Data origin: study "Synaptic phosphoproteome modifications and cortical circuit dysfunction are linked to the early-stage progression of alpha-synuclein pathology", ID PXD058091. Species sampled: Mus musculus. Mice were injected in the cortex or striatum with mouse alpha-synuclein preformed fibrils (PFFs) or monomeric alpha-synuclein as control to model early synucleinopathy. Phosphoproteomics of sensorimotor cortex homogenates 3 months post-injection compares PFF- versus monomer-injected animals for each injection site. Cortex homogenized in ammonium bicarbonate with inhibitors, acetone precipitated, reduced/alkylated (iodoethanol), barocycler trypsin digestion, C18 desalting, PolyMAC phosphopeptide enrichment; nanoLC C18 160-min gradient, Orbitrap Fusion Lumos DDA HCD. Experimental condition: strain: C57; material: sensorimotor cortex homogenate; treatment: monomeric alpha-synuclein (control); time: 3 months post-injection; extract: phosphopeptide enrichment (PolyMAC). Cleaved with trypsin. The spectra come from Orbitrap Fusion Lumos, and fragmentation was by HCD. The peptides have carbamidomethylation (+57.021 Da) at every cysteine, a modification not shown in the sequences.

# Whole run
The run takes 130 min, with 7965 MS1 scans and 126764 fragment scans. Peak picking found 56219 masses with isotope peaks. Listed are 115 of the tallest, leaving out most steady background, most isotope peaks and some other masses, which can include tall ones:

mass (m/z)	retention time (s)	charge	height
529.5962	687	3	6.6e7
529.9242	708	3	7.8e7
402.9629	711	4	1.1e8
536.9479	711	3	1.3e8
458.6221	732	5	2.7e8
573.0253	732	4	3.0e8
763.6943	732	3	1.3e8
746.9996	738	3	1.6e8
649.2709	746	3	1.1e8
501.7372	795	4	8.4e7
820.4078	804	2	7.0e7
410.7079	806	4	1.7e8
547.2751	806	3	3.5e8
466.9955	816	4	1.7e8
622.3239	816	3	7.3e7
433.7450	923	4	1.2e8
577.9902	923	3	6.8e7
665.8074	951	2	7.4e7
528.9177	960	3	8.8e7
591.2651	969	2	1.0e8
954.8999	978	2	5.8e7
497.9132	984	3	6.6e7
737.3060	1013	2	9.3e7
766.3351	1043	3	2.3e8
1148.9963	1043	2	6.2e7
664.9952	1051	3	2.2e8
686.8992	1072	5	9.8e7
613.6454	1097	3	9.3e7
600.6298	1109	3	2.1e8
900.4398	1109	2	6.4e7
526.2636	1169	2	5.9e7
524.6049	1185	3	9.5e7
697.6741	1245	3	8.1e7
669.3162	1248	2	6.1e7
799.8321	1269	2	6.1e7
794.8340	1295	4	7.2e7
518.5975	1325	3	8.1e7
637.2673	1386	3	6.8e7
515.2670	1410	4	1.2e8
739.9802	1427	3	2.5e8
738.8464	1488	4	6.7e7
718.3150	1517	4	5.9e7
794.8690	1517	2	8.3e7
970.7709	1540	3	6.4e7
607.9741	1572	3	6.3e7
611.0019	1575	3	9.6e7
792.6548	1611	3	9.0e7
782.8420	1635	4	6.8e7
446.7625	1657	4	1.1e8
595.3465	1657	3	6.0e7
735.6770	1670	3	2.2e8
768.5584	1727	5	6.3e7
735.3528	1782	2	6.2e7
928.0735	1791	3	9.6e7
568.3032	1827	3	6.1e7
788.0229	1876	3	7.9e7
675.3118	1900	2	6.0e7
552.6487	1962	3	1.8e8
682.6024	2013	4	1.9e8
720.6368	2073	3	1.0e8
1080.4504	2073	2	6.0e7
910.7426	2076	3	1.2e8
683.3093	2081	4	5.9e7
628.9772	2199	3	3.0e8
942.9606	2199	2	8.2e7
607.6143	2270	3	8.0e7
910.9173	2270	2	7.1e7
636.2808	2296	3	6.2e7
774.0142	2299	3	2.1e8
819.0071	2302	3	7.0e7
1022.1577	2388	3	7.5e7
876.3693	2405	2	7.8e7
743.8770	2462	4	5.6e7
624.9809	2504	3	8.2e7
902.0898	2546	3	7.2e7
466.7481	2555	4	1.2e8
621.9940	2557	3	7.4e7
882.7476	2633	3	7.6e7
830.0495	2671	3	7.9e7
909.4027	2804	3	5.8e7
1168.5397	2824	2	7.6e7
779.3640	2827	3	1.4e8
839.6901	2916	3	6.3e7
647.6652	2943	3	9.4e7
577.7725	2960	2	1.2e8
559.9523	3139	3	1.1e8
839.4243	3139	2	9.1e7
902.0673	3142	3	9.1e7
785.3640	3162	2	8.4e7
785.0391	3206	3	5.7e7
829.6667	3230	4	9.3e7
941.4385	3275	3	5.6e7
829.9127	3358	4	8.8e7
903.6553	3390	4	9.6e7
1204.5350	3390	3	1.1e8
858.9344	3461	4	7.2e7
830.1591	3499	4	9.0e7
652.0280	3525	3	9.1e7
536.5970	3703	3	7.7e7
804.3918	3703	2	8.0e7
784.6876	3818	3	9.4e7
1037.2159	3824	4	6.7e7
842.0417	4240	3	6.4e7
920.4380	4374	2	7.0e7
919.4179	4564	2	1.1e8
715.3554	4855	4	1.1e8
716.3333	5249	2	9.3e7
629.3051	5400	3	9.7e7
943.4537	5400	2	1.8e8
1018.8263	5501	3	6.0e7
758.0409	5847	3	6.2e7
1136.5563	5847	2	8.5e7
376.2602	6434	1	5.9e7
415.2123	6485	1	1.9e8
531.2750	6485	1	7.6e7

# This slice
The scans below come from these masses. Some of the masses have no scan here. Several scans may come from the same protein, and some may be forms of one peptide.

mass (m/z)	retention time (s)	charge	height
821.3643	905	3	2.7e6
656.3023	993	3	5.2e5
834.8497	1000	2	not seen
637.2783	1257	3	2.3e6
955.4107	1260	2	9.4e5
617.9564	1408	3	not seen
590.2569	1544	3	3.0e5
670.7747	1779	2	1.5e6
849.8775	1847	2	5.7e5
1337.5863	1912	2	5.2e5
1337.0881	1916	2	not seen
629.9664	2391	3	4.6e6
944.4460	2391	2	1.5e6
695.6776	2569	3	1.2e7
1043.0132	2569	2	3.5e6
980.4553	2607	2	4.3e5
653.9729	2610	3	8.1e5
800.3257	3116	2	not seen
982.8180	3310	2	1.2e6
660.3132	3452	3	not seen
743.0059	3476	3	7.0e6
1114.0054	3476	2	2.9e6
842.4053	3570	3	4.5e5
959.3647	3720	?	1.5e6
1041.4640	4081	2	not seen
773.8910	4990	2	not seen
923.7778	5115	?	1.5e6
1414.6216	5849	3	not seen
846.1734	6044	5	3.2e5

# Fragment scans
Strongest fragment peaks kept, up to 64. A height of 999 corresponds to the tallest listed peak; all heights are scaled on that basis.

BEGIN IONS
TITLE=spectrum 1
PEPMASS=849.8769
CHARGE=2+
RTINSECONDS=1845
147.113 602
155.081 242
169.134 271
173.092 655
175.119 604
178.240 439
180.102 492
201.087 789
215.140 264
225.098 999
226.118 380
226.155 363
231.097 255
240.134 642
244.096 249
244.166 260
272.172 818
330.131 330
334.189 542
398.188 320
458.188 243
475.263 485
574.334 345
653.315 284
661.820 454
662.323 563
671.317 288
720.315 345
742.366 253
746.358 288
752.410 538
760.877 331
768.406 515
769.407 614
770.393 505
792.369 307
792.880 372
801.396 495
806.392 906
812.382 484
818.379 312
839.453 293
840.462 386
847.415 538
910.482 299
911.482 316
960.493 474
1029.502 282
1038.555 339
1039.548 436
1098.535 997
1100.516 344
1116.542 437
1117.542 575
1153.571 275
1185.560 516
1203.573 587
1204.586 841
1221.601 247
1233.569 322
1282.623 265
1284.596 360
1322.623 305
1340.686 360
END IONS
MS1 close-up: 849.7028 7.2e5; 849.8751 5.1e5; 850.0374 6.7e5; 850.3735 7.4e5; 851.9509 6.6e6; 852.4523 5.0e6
Possible identities:
#1 LM(ox)HSSS(ph)LTNSCIPR, 70%
#2 LM(ox)HSS(ph)SLTNSCIPR, 20%
#3 LM(ox)HS(ph)SSLTNSCIPR, 5%
Ion assignments (top candidate): y1 = 175.119, y2 = 272.172, b3-CH4SO = 334.189, b3 = 398.188, y6 = 746.358, y7 = 847.415, y8 = 960.493, y9-H3PO4 = 1029.502, y10-H3PO4 = 1116.542, y10-H3PO4 M+1 = 1117.542, y11-H3PO4 = 1203.573, y11-H3PO4 M+1 = 1204.586

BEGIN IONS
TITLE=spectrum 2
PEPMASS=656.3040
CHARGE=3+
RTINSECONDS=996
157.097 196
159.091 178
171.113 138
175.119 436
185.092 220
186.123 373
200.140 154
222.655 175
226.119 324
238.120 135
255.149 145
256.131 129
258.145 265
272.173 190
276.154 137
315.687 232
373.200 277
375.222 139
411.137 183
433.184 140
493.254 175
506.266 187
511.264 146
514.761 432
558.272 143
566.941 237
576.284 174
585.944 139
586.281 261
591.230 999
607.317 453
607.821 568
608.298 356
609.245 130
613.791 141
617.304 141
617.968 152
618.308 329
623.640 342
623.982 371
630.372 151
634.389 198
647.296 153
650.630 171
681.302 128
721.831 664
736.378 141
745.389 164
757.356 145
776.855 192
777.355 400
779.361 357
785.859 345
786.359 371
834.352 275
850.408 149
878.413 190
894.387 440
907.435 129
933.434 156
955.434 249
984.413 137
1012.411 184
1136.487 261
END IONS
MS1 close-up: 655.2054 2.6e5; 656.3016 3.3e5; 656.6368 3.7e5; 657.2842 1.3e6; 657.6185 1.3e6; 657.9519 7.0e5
Possible identities:
#1 IGKQSEES(ph)PADDGELRR, 70%
#2 IGKQS(ph)EESPADDGELRR, 25%
Ion assignments (top candidate): b2 = 171.113, y1 = 175.119, y3(2+) = 222.655, y5(2+) = 315.687, y6(2+) = 373.200, y9(2+) = 514.761, y11-H3PO4(2+) = 613.791, precursor-H3PO4(3+) = 623.640, y5 = 630.372, precursor-NH3(3+) = 650.630, y13-H3PO4(2+) = 721.831, y6 = 745.389, y14-H3PO4(2+) = 785.859, y14-H3PO4(2+) M+1 = 786.359, y16-H3PO4(2+) = 878.413

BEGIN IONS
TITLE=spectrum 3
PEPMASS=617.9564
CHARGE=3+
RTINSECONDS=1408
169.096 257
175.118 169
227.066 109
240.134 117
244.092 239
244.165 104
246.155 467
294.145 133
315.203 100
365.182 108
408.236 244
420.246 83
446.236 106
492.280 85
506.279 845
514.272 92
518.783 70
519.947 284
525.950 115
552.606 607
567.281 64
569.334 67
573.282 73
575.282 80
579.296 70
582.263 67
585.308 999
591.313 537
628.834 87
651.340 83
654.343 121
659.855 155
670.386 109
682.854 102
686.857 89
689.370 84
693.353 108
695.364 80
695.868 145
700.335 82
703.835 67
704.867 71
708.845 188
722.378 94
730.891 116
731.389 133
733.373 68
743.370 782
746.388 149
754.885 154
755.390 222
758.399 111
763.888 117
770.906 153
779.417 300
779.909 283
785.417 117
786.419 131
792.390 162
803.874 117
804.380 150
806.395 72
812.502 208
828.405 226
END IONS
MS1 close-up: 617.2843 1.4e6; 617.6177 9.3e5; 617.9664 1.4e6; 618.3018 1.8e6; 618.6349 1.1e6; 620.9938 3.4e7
Possible identities:
#1 AVS(ph)EEGNDSAGGAALKAPK, 90%
Ion assignments: b3-H3PO4 = 240.134, y2 = 244.165, y3 = 315.203, y13-H2O(2+) = 591.313, y14(2+) = 628.834, y15(2+) = 693.353, y17-H3PO4(2+) = 792.390, b18-H3PO4(2+) = 804.380, y9 = 812.502

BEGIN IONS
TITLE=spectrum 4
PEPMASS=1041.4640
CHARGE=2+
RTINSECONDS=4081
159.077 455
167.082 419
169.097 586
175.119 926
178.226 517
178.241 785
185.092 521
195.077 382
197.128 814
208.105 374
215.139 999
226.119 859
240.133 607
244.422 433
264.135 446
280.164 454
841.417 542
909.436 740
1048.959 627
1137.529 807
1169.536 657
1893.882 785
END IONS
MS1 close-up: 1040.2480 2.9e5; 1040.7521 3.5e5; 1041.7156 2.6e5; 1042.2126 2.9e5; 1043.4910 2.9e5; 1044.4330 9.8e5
Possible identities: no reliable match

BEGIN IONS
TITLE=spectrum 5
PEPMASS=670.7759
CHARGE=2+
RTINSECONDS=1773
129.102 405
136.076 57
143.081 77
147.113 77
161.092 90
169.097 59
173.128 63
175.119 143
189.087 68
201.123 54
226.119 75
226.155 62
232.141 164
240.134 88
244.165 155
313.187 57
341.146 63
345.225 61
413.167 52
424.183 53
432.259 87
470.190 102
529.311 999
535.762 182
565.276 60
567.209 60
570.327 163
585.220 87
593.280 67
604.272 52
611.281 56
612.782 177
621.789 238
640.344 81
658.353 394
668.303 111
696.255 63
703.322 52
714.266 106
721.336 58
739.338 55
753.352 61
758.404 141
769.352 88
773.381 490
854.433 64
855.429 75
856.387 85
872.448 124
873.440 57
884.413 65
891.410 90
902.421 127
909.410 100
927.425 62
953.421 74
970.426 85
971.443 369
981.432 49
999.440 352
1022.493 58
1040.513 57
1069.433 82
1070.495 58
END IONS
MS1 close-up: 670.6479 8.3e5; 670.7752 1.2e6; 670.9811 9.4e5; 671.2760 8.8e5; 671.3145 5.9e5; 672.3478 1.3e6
Possible identities:
#1 GDVS(ph)EDEPSLGR, 99%
Ion assignments: int SL-CO = 173.128, y1 = 175.119, int SL = 201.123, y2 = 232.141, b4-H3PO4 = 341.146, y3 = 345.225, y4 = 432.259, b5-H3PO4 = 470.190, y5 = 529.311, y10-H3PO4(2+) = 535.762, b6-H3PO4 = 585.220, y11-H3PO4(2+) = 593.280, precursor-H3PO4(2+) = 621.789, y6-H2O = 640.344, y6 = 658.353, b7-H3PO4 = 714.266, y7 = 773.381, y8-H2O = 884.413, y8 = 902.421, y9-H3PO4 = 971.443, y9 = 1069.433

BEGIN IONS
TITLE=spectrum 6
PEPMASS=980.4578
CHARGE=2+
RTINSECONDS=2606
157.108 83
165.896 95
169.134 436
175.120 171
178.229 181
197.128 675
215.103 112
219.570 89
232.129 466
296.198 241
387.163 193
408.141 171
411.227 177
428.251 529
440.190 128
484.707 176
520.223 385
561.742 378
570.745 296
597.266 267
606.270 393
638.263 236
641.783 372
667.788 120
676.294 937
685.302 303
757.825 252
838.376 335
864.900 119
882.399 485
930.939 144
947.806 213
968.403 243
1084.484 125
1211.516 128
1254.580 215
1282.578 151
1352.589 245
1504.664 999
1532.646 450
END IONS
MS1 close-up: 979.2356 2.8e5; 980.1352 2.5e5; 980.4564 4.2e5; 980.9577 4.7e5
Possible identities:
#1 DRDNHCGLATAASYPVVN, 99%
Ion assignments: int PV-CO = 169.134, int PV = 197.128, y2-NH3 = 215.103, y2 = 232.129, int PVV = 296.198, b3 = 387.163, y4-NH3 = 411.227, y4 = 428.251, b9(2+) = 520.223, b10-H2O(2+) = 561.742, b10(2+) = 570.745, b11-H2O(2+) = 597.266, b11(2+) = 606.270, b5 = 638.263, b12(2+) = 641.783, b13-H2O(2+) = 676.294, b13(2+) = 685.302, b14-H2O(2+) = 757.825, b16(2+) = 864.900, b8 = 968.403, b11 = 1211.516, b12 = 1282.578, b13-NH3 = 1352.589, a14 = 1504.664, b14 = 1532.646

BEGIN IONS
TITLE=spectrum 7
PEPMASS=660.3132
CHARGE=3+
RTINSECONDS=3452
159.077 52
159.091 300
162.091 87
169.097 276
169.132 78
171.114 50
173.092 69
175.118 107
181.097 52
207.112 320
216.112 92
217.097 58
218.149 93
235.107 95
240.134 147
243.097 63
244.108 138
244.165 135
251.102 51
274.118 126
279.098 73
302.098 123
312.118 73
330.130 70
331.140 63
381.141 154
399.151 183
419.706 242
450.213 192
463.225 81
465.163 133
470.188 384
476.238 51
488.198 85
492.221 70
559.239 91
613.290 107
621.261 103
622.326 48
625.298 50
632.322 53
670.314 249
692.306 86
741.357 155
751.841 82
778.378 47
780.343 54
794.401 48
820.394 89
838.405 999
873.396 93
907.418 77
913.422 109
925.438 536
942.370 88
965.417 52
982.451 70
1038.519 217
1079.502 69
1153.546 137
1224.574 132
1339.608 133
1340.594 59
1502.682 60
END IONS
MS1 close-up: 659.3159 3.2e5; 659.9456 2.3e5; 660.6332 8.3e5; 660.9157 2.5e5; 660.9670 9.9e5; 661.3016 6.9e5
Possible identities: no reliable match

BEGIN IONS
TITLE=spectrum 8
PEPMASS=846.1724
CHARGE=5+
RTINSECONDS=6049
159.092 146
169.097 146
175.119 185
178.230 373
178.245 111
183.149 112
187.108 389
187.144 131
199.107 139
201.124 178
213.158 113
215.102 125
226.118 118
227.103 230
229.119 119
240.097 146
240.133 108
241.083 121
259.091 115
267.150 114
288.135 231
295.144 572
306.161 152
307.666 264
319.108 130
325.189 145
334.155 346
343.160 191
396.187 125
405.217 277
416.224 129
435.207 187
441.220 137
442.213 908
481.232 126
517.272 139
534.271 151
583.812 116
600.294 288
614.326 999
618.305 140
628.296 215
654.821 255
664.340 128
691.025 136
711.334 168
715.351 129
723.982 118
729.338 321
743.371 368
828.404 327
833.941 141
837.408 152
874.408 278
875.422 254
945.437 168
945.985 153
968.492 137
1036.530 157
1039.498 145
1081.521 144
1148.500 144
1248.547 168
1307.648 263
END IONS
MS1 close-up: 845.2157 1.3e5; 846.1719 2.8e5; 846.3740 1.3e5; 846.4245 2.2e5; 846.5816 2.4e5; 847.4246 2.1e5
Possible identities:
#1 DVAGAS(ph)WGNVSGEEEEEEDGPAVLVEQLTDSAMEPTGPSR at M+2, 45%
#2 DVAGASWGNVS(ph)GEEEEEEDGPAVLVEQLTDSAMEPTGPSR at M+2, 35%
Ion assignments (top candidate): imm(W) = 159.092, y1 = 175.119, a2 = 187.108, b2 = 215.102, int GPA = 226.118, y6(2+) = 307.666, int GPAV = 325.189, b4 = 343.160, b5-H2O = 396.187, y4 = 416.224, y5 = 517.272, y6 = 614.326, y7 = 743.371, y8 = 874.408, y9 = 945.437, y12 = 1248.547

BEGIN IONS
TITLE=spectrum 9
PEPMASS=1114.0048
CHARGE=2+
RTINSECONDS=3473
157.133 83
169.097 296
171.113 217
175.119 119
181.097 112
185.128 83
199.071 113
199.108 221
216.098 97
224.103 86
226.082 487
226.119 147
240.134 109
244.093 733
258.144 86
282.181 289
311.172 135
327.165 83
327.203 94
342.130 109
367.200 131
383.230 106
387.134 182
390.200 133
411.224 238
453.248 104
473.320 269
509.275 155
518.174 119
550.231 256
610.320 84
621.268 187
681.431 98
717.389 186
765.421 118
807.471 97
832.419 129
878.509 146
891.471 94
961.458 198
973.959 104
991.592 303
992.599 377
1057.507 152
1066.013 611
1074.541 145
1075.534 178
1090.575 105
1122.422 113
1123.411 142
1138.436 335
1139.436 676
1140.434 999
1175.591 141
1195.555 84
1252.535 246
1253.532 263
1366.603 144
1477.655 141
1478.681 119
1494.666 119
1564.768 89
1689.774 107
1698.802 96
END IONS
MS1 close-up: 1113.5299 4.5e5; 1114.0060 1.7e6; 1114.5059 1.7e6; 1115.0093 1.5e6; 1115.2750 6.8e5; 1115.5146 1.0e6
Possible identities:
#1 ALGS(ph)PTKQLLPCEMACNEK, 85%
#2 ALGSPT(ph)KQLLPCEMACNEK, 15%
Ion assignments (top candidate): a2 = 157.133, b2 = 185.128, y2-H2O = 258.144, b4-H3PO4 = 311.172, y3 = 390.200, b6-H3PO4 = 509.275, y4 = 550.231, y5 = 621.268, b8-H3PO4 = 765.421, b9-H3PO4 = 878.509, b10-H3PO4 = 991.592, b10-H3PO4 M+1 = 992.599, y9 = 1138.436

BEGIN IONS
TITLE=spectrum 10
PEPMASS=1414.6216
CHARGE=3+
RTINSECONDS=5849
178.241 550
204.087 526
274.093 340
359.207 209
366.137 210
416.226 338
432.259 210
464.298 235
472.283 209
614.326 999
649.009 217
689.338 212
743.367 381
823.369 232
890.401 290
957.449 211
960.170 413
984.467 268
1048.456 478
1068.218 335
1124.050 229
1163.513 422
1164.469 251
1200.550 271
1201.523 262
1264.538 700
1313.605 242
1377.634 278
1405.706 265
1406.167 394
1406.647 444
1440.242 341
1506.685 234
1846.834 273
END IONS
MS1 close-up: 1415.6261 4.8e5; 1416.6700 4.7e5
Possible identities:
#1 DVAGASWGNVS(ph)GEEEEEEDGPAVLVEQLTDSAM(ox)EPTGPSR at M+1, 50%
#2 DVAGASWGNVS(ph)GEEEEEEDGPAVLVEQ(deam)LTDSAM(ox)EPTGPSR, 20%
#3 DVAGAS(ph)WGNVSGEEEEEEDGPAVLVEQLTDSAM(ox)EPTGPSR at M+1, 15%
Ion assignments (top candidate): y3 = 359.207, y4 = 416.226, y6 = 614.326, y7 = 743.367, y8 = 890.401, b10 = 957.449, y10 = 1048.456, y11 = 1163.513, y12-CH4SO = 1200.550, y12 = 1264.538, y13 = 1377.634

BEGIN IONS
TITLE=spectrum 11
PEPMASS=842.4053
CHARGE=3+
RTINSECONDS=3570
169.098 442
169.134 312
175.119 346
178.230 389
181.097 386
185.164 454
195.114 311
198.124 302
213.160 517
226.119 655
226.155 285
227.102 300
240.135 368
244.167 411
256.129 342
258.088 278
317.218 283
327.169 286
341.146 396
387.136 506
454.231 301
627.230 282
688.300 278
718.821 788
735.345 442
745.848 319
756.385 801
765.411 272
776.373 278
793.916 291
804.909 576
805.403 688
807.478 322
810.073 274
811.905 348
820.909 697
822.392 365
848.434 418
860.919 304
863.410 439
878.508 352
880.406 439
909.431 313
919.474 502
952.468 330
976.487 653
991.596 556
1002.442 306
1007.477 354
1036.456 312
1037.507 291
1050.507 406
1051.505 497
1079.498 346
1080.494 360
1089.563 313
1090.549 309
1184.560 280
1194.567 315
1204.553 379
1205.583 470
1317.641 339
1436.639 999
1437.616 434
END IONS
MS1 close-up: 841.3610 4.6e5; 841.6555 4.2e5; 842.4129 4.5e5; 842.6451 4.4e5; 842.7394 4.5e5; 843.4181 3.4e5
Compared with scan 9, this peptide measures about 298.20 Da heavier. Shifted by that mass: that scan's y4 to 848.434 (y7 here), y5 to 919.474 (y8 here), y9 to 1436.639 (y12 here).
Possible identities:
#1 ALGS(ph)PTKQLLPCEMACNEKLGK, 80%
#2 ALGSPT(ph)KQLLPCEMACNEKLGK, 10%
Ion assignments (top candidate): y3 = 317.218, int PCE = 387.136, y12(2+) = 718.821, b7 = 735.345, b8-H3PO4 = 765.411, y7 = 848.434, b8 = 863.410, b9-H3PO4 = 878.508, y8 = 919.474, b9 = 976.487, b10-H3PO4 = 991.596, y9 = 1050.507, y9 M+1 = 1051.505, b10 = 1089.563, y12 = 1436.639

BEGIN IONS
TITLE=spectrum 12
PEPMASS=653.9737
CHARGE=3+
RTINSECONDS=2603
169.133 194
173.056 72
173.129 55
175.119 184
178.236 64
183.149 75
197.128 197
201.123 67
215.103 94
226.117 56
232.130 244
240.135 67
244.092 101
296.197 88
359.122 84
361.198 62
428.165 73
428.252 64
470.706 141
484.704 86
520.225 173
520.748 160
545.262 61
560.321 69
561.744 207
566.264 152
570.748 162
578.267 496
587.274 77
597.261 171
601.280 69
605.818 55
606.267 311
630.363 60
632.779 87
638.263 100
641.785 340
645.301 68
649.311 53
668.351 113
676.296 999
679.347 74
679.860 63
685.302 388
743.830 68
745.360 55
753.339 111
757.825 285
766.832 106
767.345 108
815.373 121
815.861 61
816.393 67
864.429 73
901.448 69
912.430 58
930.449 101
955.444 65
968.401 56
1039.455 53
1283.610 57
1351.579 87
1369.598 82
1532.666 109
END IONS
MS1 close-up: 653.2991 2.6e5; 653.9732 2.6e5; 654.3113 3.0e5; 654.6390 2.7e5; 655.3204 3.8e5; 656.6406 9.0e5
The same neutral mass as scan 6, at another charge and at about the same time. Recurring here: scan 6's b9(2+), b10(2+), b11(2+), b12(2+), b13(2+), b14, y2 and y4.
Possible identities:
#1 DRDNHCGLATAASYPVVN, 99%
Ion assignments: int PV-CO = 169.133, int PV = 197.128, y2-NH3 = 215.103, y2 = 232.130, int PVV = 296.197, b7(2+) = 428.165, y4 = 428.252, b8(2+) = 484.704, b9(2+) = 520.225, b10-H2O(2+) = 561.744, b10(2+) = 570.748, b11-H2O(2+) = 597.261, b11(2+) = 606.267, b12-H2O(2+) = 632.779, b5 = 638.263, b12(2+) = 641.785, b13-H2O(2+) = 676.296, b13(2+) = 685.302, b14-H2O(2+) = 757.825, b14(2+) = 766.832, b8 = 968.401, b9 = 1039.455, b13-H2O = 1351.579, b13 = 1369.598, b14 = 1532.666

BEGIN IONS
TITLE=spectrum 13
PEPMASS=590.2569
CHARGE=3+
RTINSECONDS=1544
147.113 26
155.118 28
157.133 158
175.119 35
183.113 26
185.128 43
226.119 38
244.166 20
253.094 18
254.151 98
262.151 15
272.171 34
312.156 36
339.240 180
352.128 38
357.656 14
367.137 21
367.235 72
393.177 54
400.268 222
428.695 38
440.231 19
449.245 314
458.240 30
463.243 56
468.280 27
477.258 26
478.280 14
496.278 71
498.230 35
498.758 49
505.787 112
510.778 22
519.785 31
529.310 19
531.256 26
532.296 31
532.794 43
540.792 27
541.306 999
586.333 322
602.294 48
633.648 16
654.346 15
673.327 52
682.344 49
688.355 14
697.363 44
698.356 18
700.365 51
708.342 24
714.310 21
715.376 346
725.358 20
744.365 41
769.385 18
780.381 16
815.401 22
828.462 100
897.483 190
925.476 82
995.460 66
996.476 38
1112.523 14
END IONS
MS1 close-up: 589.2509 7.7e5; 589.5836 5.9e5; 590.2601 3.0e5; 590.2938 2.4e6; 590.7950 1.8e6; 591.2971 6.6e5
Possible identities:
#1 QQEEAQAAAAAAS(ph)AESR, 85%
#2 QQEEAQAAAAAASAES(ph)R, 5%
Ion assignments (top candidate): y1 = 175.119, y2 = 262.151, y5-H3PO4 = 531.256, y6-H3PO4 = 602.294, y7-H3PO4 = 673.327, b6 = 714.310, y8-H3PO4 = 744.365, y9-H3PO4 = 815.401

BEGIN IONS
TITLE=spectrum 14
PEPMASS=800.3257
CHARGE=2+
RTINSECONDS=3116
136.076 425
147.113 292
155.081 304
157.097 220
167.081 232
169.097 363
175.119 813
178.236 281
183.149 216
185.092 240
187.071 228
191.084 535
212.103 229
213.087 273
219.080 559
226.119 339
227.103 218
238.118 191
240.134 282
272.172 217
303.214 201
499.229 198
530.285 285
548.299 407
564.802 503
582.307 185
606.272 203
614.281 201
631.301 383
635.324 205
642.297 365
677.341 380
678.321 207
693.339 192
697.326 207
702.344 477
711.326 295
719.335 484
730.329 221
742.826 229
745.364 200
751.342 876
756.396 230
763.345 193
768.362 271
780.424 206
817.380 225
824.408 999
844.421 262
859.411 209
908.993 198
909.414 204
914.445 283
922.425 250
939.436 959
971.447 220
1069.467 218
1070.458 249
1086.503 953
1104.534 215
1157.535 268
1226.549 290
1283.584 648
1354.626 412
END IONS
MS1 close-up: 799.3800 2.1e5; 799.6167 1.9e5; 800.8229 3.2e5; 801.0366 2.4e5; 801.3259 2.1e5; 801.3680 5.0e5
Possible identities:
#1 M(ox)AGS(ph)AFDFENMKR, 99%
Ion assignments: b2-CH4SO = 155.081, y1 = 175.119, a2 = 191.084, b3-CH4SO = 212.103, b2 = 219.080, y2 = 303.214, y4-H2O = 530.285, y4 = 548.299, y11-H3PO4(2+) = 642.297, y5 = 677.341, y6 = 824.408, y7 = 939.436, y8-NH3 = 1069.467, y8 = 1086.503, y9 = 1157.535, y11-H3PO4 = 1283.584, y12-H3PO4 = 1354.626

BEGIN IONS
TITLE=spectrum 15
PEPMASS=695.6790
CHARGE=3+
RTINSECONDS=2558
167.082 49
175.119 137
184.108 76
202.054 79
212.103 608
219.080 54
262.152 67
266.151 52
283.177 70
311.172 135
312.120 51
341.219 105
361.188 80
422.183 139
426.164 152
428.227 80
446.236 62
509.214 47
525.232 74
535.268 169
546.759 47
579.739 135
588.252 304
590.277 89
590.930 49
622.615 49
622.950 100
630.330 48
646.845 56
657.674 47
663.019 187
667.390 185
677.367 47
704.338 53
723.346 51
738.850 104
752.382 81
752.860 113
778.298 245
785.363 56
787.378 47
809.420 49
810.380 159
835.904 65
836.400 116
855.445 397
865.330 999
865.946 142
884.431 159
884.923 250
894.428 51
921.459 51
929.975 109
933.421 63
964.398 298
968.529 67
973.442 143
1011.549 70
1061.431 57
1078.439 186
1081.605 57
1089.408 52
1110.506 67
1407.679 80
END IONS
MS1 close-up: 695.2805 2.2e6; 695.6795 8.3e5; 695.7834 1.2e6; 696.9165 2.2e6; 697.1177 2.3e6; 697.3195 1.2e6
Possible identities:
#1 TNDANSCQIIIPQNQVNR, 90%
Ion assignments: y1 = 175.119, y7(2+) = 428.227, y5 = 630.330, y7 = 855.445, y8 = 968.529, y9 = 1081.605

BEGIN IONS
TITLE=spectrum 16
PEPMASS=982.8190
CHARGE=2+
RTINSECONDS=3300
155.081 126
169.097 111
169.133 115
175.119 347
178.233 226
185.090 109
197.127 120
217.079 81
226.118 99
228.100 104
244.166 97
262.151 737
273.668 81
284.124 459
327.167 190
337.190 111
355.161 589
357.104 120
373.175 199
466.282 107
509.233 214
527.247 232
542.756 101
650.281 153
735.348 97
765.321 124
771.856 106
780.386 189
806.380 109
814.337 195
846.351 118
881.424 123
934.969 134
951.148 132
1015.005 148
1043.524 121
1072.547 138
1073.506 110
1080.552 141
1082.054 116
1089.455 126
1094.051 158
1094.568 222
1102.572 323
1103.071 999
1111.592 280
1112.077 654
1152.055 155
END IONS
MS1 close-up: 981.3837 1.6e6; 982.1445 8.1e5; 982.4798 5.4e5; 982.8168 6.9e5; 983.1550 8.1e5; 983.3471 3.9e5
Possible identities: none found

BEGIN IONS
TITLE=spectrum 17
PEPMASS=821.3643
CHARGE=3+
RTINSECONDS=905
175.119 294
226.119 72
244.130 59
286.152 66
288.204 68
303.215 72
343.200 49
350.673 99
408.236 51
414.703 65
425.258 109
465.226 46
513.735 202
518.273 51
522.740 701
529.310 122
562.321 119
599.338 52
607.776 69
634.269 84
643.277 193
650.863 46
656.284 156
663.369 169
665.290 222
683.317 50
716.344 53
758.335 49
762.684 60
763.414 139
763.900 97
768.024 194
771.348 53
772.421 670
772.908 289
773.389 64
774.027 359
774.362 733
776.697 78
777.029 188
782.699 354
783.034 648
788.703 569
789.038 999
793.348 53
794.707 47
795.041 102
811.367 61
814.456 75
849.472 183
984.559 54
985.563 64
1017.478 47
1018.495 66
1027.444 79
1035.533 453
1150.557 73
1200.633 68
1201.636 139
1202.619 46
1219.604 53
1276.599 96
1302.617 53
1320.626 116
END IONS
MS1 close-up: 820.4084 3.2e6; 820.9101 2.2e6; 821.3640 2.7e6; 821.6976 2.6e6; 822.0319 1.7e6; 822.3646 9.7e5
Possible identities:
#1 ERREEQTDTS(ph)DGESVTHHIR, 75%
#2 ERREEQTDT(ph)SDGESVTHHIR, 20%
Ion assignments (top candidate): y1 = 175.119, b2 = 286.152, y2 = 288.204, b5(2+) = 350.673, y3-NH3 = 408.236, b6(2+) = 414.703, y3 = 425.258, b7(2+) = 465.226, b8-H2O(2+) = 513.735, y9(2+) = 518.273, b8(2+) = 522.740, y4 = 562.321, b10-H3PO4(2+) = 607.776, y5 = 663.369, b11-H3PO4(2+) = 665.290, b5-NH3 = 683.317, precursor-H3PO4(3+) = 788.703, precursor-H3PO4(3+) M+1 = 789.038, b6-NH3 = 811.367, y7 = 849.472, b8-NH3 = 1027.444, y9 = 1035.533, y10 = 1150.557, y12-H3PO4 = 1320.626

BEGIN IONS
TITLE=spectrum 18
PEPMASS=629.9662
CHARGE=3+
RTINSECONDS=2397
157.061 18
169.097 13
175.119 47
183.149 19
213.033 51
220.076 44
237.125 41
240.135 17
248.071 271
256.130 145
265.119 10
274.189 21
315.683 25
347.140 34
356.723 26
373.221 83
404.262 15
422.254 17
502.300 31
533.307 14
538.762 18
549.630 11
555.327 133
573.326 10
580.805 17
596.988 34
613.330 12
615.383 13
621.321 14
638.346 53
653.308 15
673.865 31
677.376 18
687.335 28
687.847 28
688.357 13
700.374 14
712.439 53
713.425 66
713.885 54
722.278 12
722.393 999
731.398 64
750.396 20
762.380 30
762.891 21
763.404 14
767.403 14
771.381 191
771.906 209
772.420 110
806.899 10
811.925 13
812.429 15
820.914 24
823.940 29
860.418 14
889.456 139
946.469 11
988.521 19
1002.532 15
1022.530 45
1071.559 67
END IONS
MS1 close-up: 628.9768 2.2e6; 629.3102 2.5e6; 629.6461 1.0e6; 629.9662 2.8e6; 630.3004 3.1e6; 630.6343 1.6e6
Possible identities:
#1 SCVPAPRPSAPDLS(ph)PTR, 98%
Ion assignments: int PA = 169.097, y1 = 175.119, a2 = 220.076, b2 = 248.071, int PSA = 256.130, b3 = 347.140, y3 = 373.221, int PAPR = 422.254, y5-H3PO4 = 555.327, y12-H3PO4(2+) = 638.346, y5 = 653.308, y13-H3PO4(2+) = 673.865, y12(2+) = 687.335, y14-H3PO4(2+) = 722.393, y14-H2O(2+) = 762.380, y7-H3PO4 = 767.403, y14(2+) = 771.381, y15(2+) = 820.914, y10-H3PO4 = 1022.530

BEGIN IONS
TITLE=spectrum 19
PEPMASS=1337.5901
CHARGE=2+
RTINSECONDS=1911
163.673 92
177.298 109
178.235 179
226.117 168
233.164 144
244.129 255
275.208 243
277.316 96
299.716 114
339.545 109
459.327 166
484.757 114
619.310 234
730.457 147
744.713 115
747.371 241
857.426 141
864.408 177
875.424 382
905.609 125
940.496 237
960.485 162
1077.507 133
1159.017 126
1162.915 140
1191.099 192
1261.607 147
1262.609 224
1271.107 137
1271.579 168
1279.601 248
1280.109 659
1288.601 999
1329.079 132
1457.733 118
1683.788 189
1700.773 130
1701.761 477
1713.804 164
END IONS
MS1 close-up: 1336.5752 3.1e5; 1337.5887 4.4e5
Possible identities:
#1 FIDKDQQPS(ph)GSEGEDDDAEAALKK at M+1, 55%
#2 FIDKDQQPSGS(ph)EGEDDDAEAALKK at M+1, 35%
Ion assignments (top candidate): a2 = 233.164, y2 = 275.208, y4 = 459.327, b5 = 619.310, y7 = 730.457, b6 = 747.371, b7-H2O = 857.426, b7 = 875.424, y9 = 960.485, y12 = 1261.607, y12 M+1 = 1262.609, y17-H3PO4 = 1700.773

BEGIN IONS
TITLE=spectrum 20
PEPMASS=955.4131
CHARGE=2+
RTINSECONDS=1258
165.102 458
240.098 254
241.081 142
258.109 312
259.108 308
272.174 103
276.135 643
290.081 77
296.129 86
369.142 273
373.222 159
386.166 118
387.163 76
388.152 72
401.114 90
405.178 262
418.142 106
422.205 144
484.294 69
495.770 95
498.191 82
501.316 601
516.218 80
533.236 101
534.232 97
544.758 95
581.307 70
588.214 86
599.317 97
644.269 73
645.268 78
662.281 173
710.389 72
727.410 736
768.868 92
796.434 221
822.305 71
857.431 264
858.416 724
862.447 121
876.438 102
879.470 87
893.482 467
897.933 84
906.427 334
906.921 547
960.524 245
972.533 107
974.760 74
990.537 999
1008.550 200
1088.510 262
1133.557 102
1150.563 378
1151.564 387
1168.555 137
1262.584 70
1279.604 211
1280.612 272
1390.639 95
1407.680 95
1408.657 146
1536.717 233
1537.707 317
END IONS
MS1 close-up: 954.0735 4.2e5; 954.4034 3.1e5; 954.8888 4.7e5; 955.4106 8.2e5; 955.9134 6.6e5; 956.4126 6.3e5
Possible identities:
#1 FQEQECPPS(ph)PEPTRK, 99%
Ion assignments: int QE-H2O = 240.098, int QE = 258.109, b2-NH3 = 259.108, b2 = 276.135, int EC = 290.081, int QEQ = 386.166, b3-H2O = 387.163, b3-NH3 = 388.152, b3 = 405.178, int QEC = 418.142, y4-NH3 = 484.294, y9-H3PO4(2+) = 495.770, y4 = 501.316, b4 = 533.236, y9(2+) = 544.758, int PEPTR = 581.307, b5-H2O = 644.269, b5 = 662.281, y6-NH3 = 710.389, y6 = 727.410, y13-H3PO4(2+) = 768.868, y7-H3PO4 = 796.434, b6 = 822.305, y8-H3PO4 = 893.482, precursor-H3PO4(2+) = 906.427, precursor-H3PO4(2+) M+1 = 906.921, y9-H3PO4 = 990.537, y9 = 1088.510, y10-H3PO4 = 1150.563, y10-H3PO4 M+1 = 1151.564, y11-H3PO4 = 1279.604, y11-H3PO4 M+1 = 1280.612, y12-H3PO4 = 1407.680, y13-H3PO4 = 1536.717, y13-H3PO4 M+1 = 1537.707

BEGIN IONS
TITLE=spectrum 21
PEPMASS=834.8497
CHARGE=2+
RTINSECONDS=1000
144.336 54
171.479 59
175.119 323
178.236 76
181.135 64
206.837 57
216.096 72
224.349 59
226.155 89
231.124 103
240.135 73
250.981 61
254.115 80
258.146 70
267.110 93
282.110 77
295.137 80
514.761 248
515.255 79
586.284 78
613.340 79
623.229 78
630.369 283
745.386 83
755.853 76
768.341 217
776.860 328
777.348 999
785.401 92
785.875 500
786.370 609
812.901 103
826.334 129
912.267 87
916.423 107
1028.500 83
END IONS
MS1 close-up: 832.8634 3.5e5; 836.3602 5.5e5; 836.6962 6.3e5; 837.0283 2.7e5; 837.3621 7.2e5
Possible identities:
#1 QSEES(ph)PADDGELRR, 85%
#2 QS(ph)EESPADDGELRR, 5%
Ion assignments (top candidate): y1 = 175.119, b2 = 216.096, y9(2+) = 514.761, y5-NH3 = 613.340, y5 = 630.369, y6 = 745.386, precursor-NH3(2+) = 826.334, y9 = 1028.500

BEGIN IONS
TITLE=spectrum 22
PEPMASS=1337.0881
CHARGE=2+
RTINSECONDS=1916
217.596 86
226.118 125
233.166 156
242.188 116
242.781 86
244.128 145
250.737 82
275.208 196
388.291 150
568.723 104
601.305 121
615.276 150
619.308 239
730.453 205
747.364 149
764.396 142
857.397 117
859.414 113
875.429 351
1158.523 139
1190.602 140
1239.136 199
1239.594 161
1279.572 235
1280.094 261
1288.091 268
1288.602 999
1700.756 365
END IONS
Possible identities:
#1 FIDKDQQPS(ph)GSEGEDDDAEAALKK, 45%
#2 FIDKDQQPSGS(ph)EGEDDDAEAALKK, 45%
Ion assignments (top candidate): a2 = 233.166, y2 = 275.208, y3 = 388.291, b5-H2O = 601.305, b5 = 619.308, y7 = 730.453, b6 = 747.364, b7 = 875.429, precursor-H3PO4(2+) = 1288.091, y17-H3PO4 = 1700.756

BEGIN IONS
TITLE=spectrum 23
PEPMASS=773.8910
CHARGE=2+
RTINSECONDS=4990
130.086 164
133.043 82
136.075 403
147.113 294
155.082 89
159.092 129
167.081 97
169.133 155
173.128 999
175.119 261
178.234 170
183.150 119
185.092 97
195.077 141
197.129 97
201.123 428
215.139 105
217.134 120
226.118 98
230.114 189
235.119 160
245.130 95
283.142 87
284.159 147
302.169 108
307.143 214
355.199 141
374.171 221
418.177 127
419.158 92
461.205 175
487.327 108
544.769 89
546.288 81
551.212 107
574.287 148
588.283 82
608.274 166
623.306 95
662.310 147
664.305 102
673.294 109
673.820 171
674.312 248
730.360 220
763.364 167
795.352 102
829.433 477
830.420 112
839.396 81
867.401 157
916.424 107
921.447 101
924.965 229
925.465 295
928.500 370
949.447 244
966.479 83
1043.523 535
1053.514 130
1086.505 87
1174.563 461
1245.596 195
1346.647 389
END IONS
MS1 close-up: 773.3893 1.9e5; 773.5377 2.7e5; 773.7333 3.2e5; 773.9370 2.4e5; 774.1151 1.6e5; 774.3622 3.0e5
Possible identities:
#1 TVTAMDVVY(ph)ALKR, 99%
Ion assignments: imm(Y) = 136.075, a2 = 173.128, y1 = 175.119, b2 = 201.123, b3-H2O = 284.159, b3 = 302.169, b4-H2O = 355.199, int TAMD = 419.158, y4 = 487.327, y10(2+) = 623.306, y11(2+) = 673.820, y5 = 730.360, y6 = 829.433, y7 = 928.500, y8 = 1043.523, y9 = 1174.563, y10 = 1245.596, y11 = 1346.647

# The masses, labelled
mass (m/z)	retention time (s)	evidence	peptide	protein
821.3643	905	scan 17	ERREEQTDTS(ph)DGESVTHHIR (site uncertain)	Gnl1
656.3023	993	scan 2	IGKQSEES(ph)PADDGELRR (site uncertain)	Atrx
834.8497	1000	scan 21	QSEES(ph)PADDGELRR (site uncertain)	Atrx
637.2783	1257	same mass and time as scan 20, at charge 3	FQEQECPPS(ph)PEPTRK	Rras2
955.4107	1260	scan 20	FQEQECPPS(ph)PEPTRK	Rras2
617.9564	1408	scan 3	AVS(ph)EEGNDSAGGAALKAPK	Pde4d
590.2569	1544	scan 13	QQEEAQAAAAAAS(ph)AESR (site uncertain)	Scn2a
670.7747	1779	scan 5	GDVS(ph)EDEPSLGR	Rnmt
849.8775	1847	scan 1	LM(ox)HSSS(ph)LTNSCIPR (site uncertain)	Pde4d
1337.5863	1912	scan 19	FIDKDQQPS(ph)GSEGEDDDAEAALKK at M+1 (site uncertain)	Thumpd1
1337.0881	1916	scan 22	FIDKDQQPS(ph)GSEGEDDDAEAALKK (site uncertain)	Thumpd1
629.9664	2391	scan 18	SCVPAPRPSAPDLS(ph)PTR	Sorbs2 (or a close relative)
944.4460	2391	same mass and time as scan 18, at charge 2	SCVPAPRPSAPDLS(ph)PTR	Sorbs2 (or a close relative)
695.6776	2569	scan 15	TNDANSCQIIIPQNQVNR	Gdi1 (or a close relative)
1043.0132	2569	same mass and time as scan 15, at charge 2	TNDANSCQIIIPQNQVNR	Gdi1 (or a close relative)
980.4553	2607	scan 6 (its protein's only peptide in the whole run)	DRDNHCGLATAASYPVVN	Ctsl (rests on one peptide)
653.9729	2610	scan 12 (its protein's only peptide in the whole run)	DRDNHCGLATAASYPVVN	Ctsl (rests on one peptide)
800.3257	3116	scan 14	M(ox)AGS(ph)AFDFENMKR	Gdi1
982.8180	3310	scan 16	unassigned	-
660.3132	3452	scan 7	unassigned	-
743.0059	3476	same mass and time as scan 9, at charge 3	ALGS(ph)PTKQLLPCEMACNEK (site uncertain)	Nans
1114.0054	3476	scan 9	ALGS(ph)PTKQLLPCEMACNEK (site uncertain)	Nans
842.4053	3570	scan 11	ALGS(ph)PTKQLLPCEMACNEKLGK (site uncertain)	Nans
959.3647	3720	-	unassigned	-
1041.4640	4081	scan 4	unassigned	-
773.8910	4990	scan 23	TVTAMDVVY(ph)ALKR	H4c1
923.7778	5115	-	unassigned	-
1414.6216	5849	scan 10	DVAGASWGNVS(ph)GEEEEEEDGPAVLVEQLTDSAM(ox)EPTGPSR at M+1 (modification uncertain)	Gnl1
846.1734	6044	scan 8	DVAGAS(ph)WGNVSGEEEEEEDGPAVLVEQLTDSAMEPTGPSR at M+2 (site uncertain)	Gnl1

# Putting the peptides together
- Scans 1 and 3: 2 peptides of Phosphodiesterase (Pde4d, E9PVU7). These scans cover residues 12-30 and 365-378 of its 803 residues.
- Scans 2 and 21: 2 peptides of Transcriptional regulator ATRX (Atrx, Q61687). These scans cover residues 1283-1299 of its 2476 residues.
- Scans 8, 10 and 17: 2 peptides of Guanine nucleotide-binding protein-like 1 (Gnl1, P36916). These scans cover residues 42-61 and 314-353 of its 607 residues.
- Scans 9 and 11: 2 peptides of N-acetylneuraminate-9-phosphate synthase (Nans, Q99J77). These scans cover residues 272-293 of its 359 residues.
- Scans 14 and 15: 2 peptides of Rab GDP dissociation inhibitor alpha (Gdi1, P50396). These scans cover residues 311-328 and 424-436 of its 447 residues. 1 of the peptides could also come from a close relative.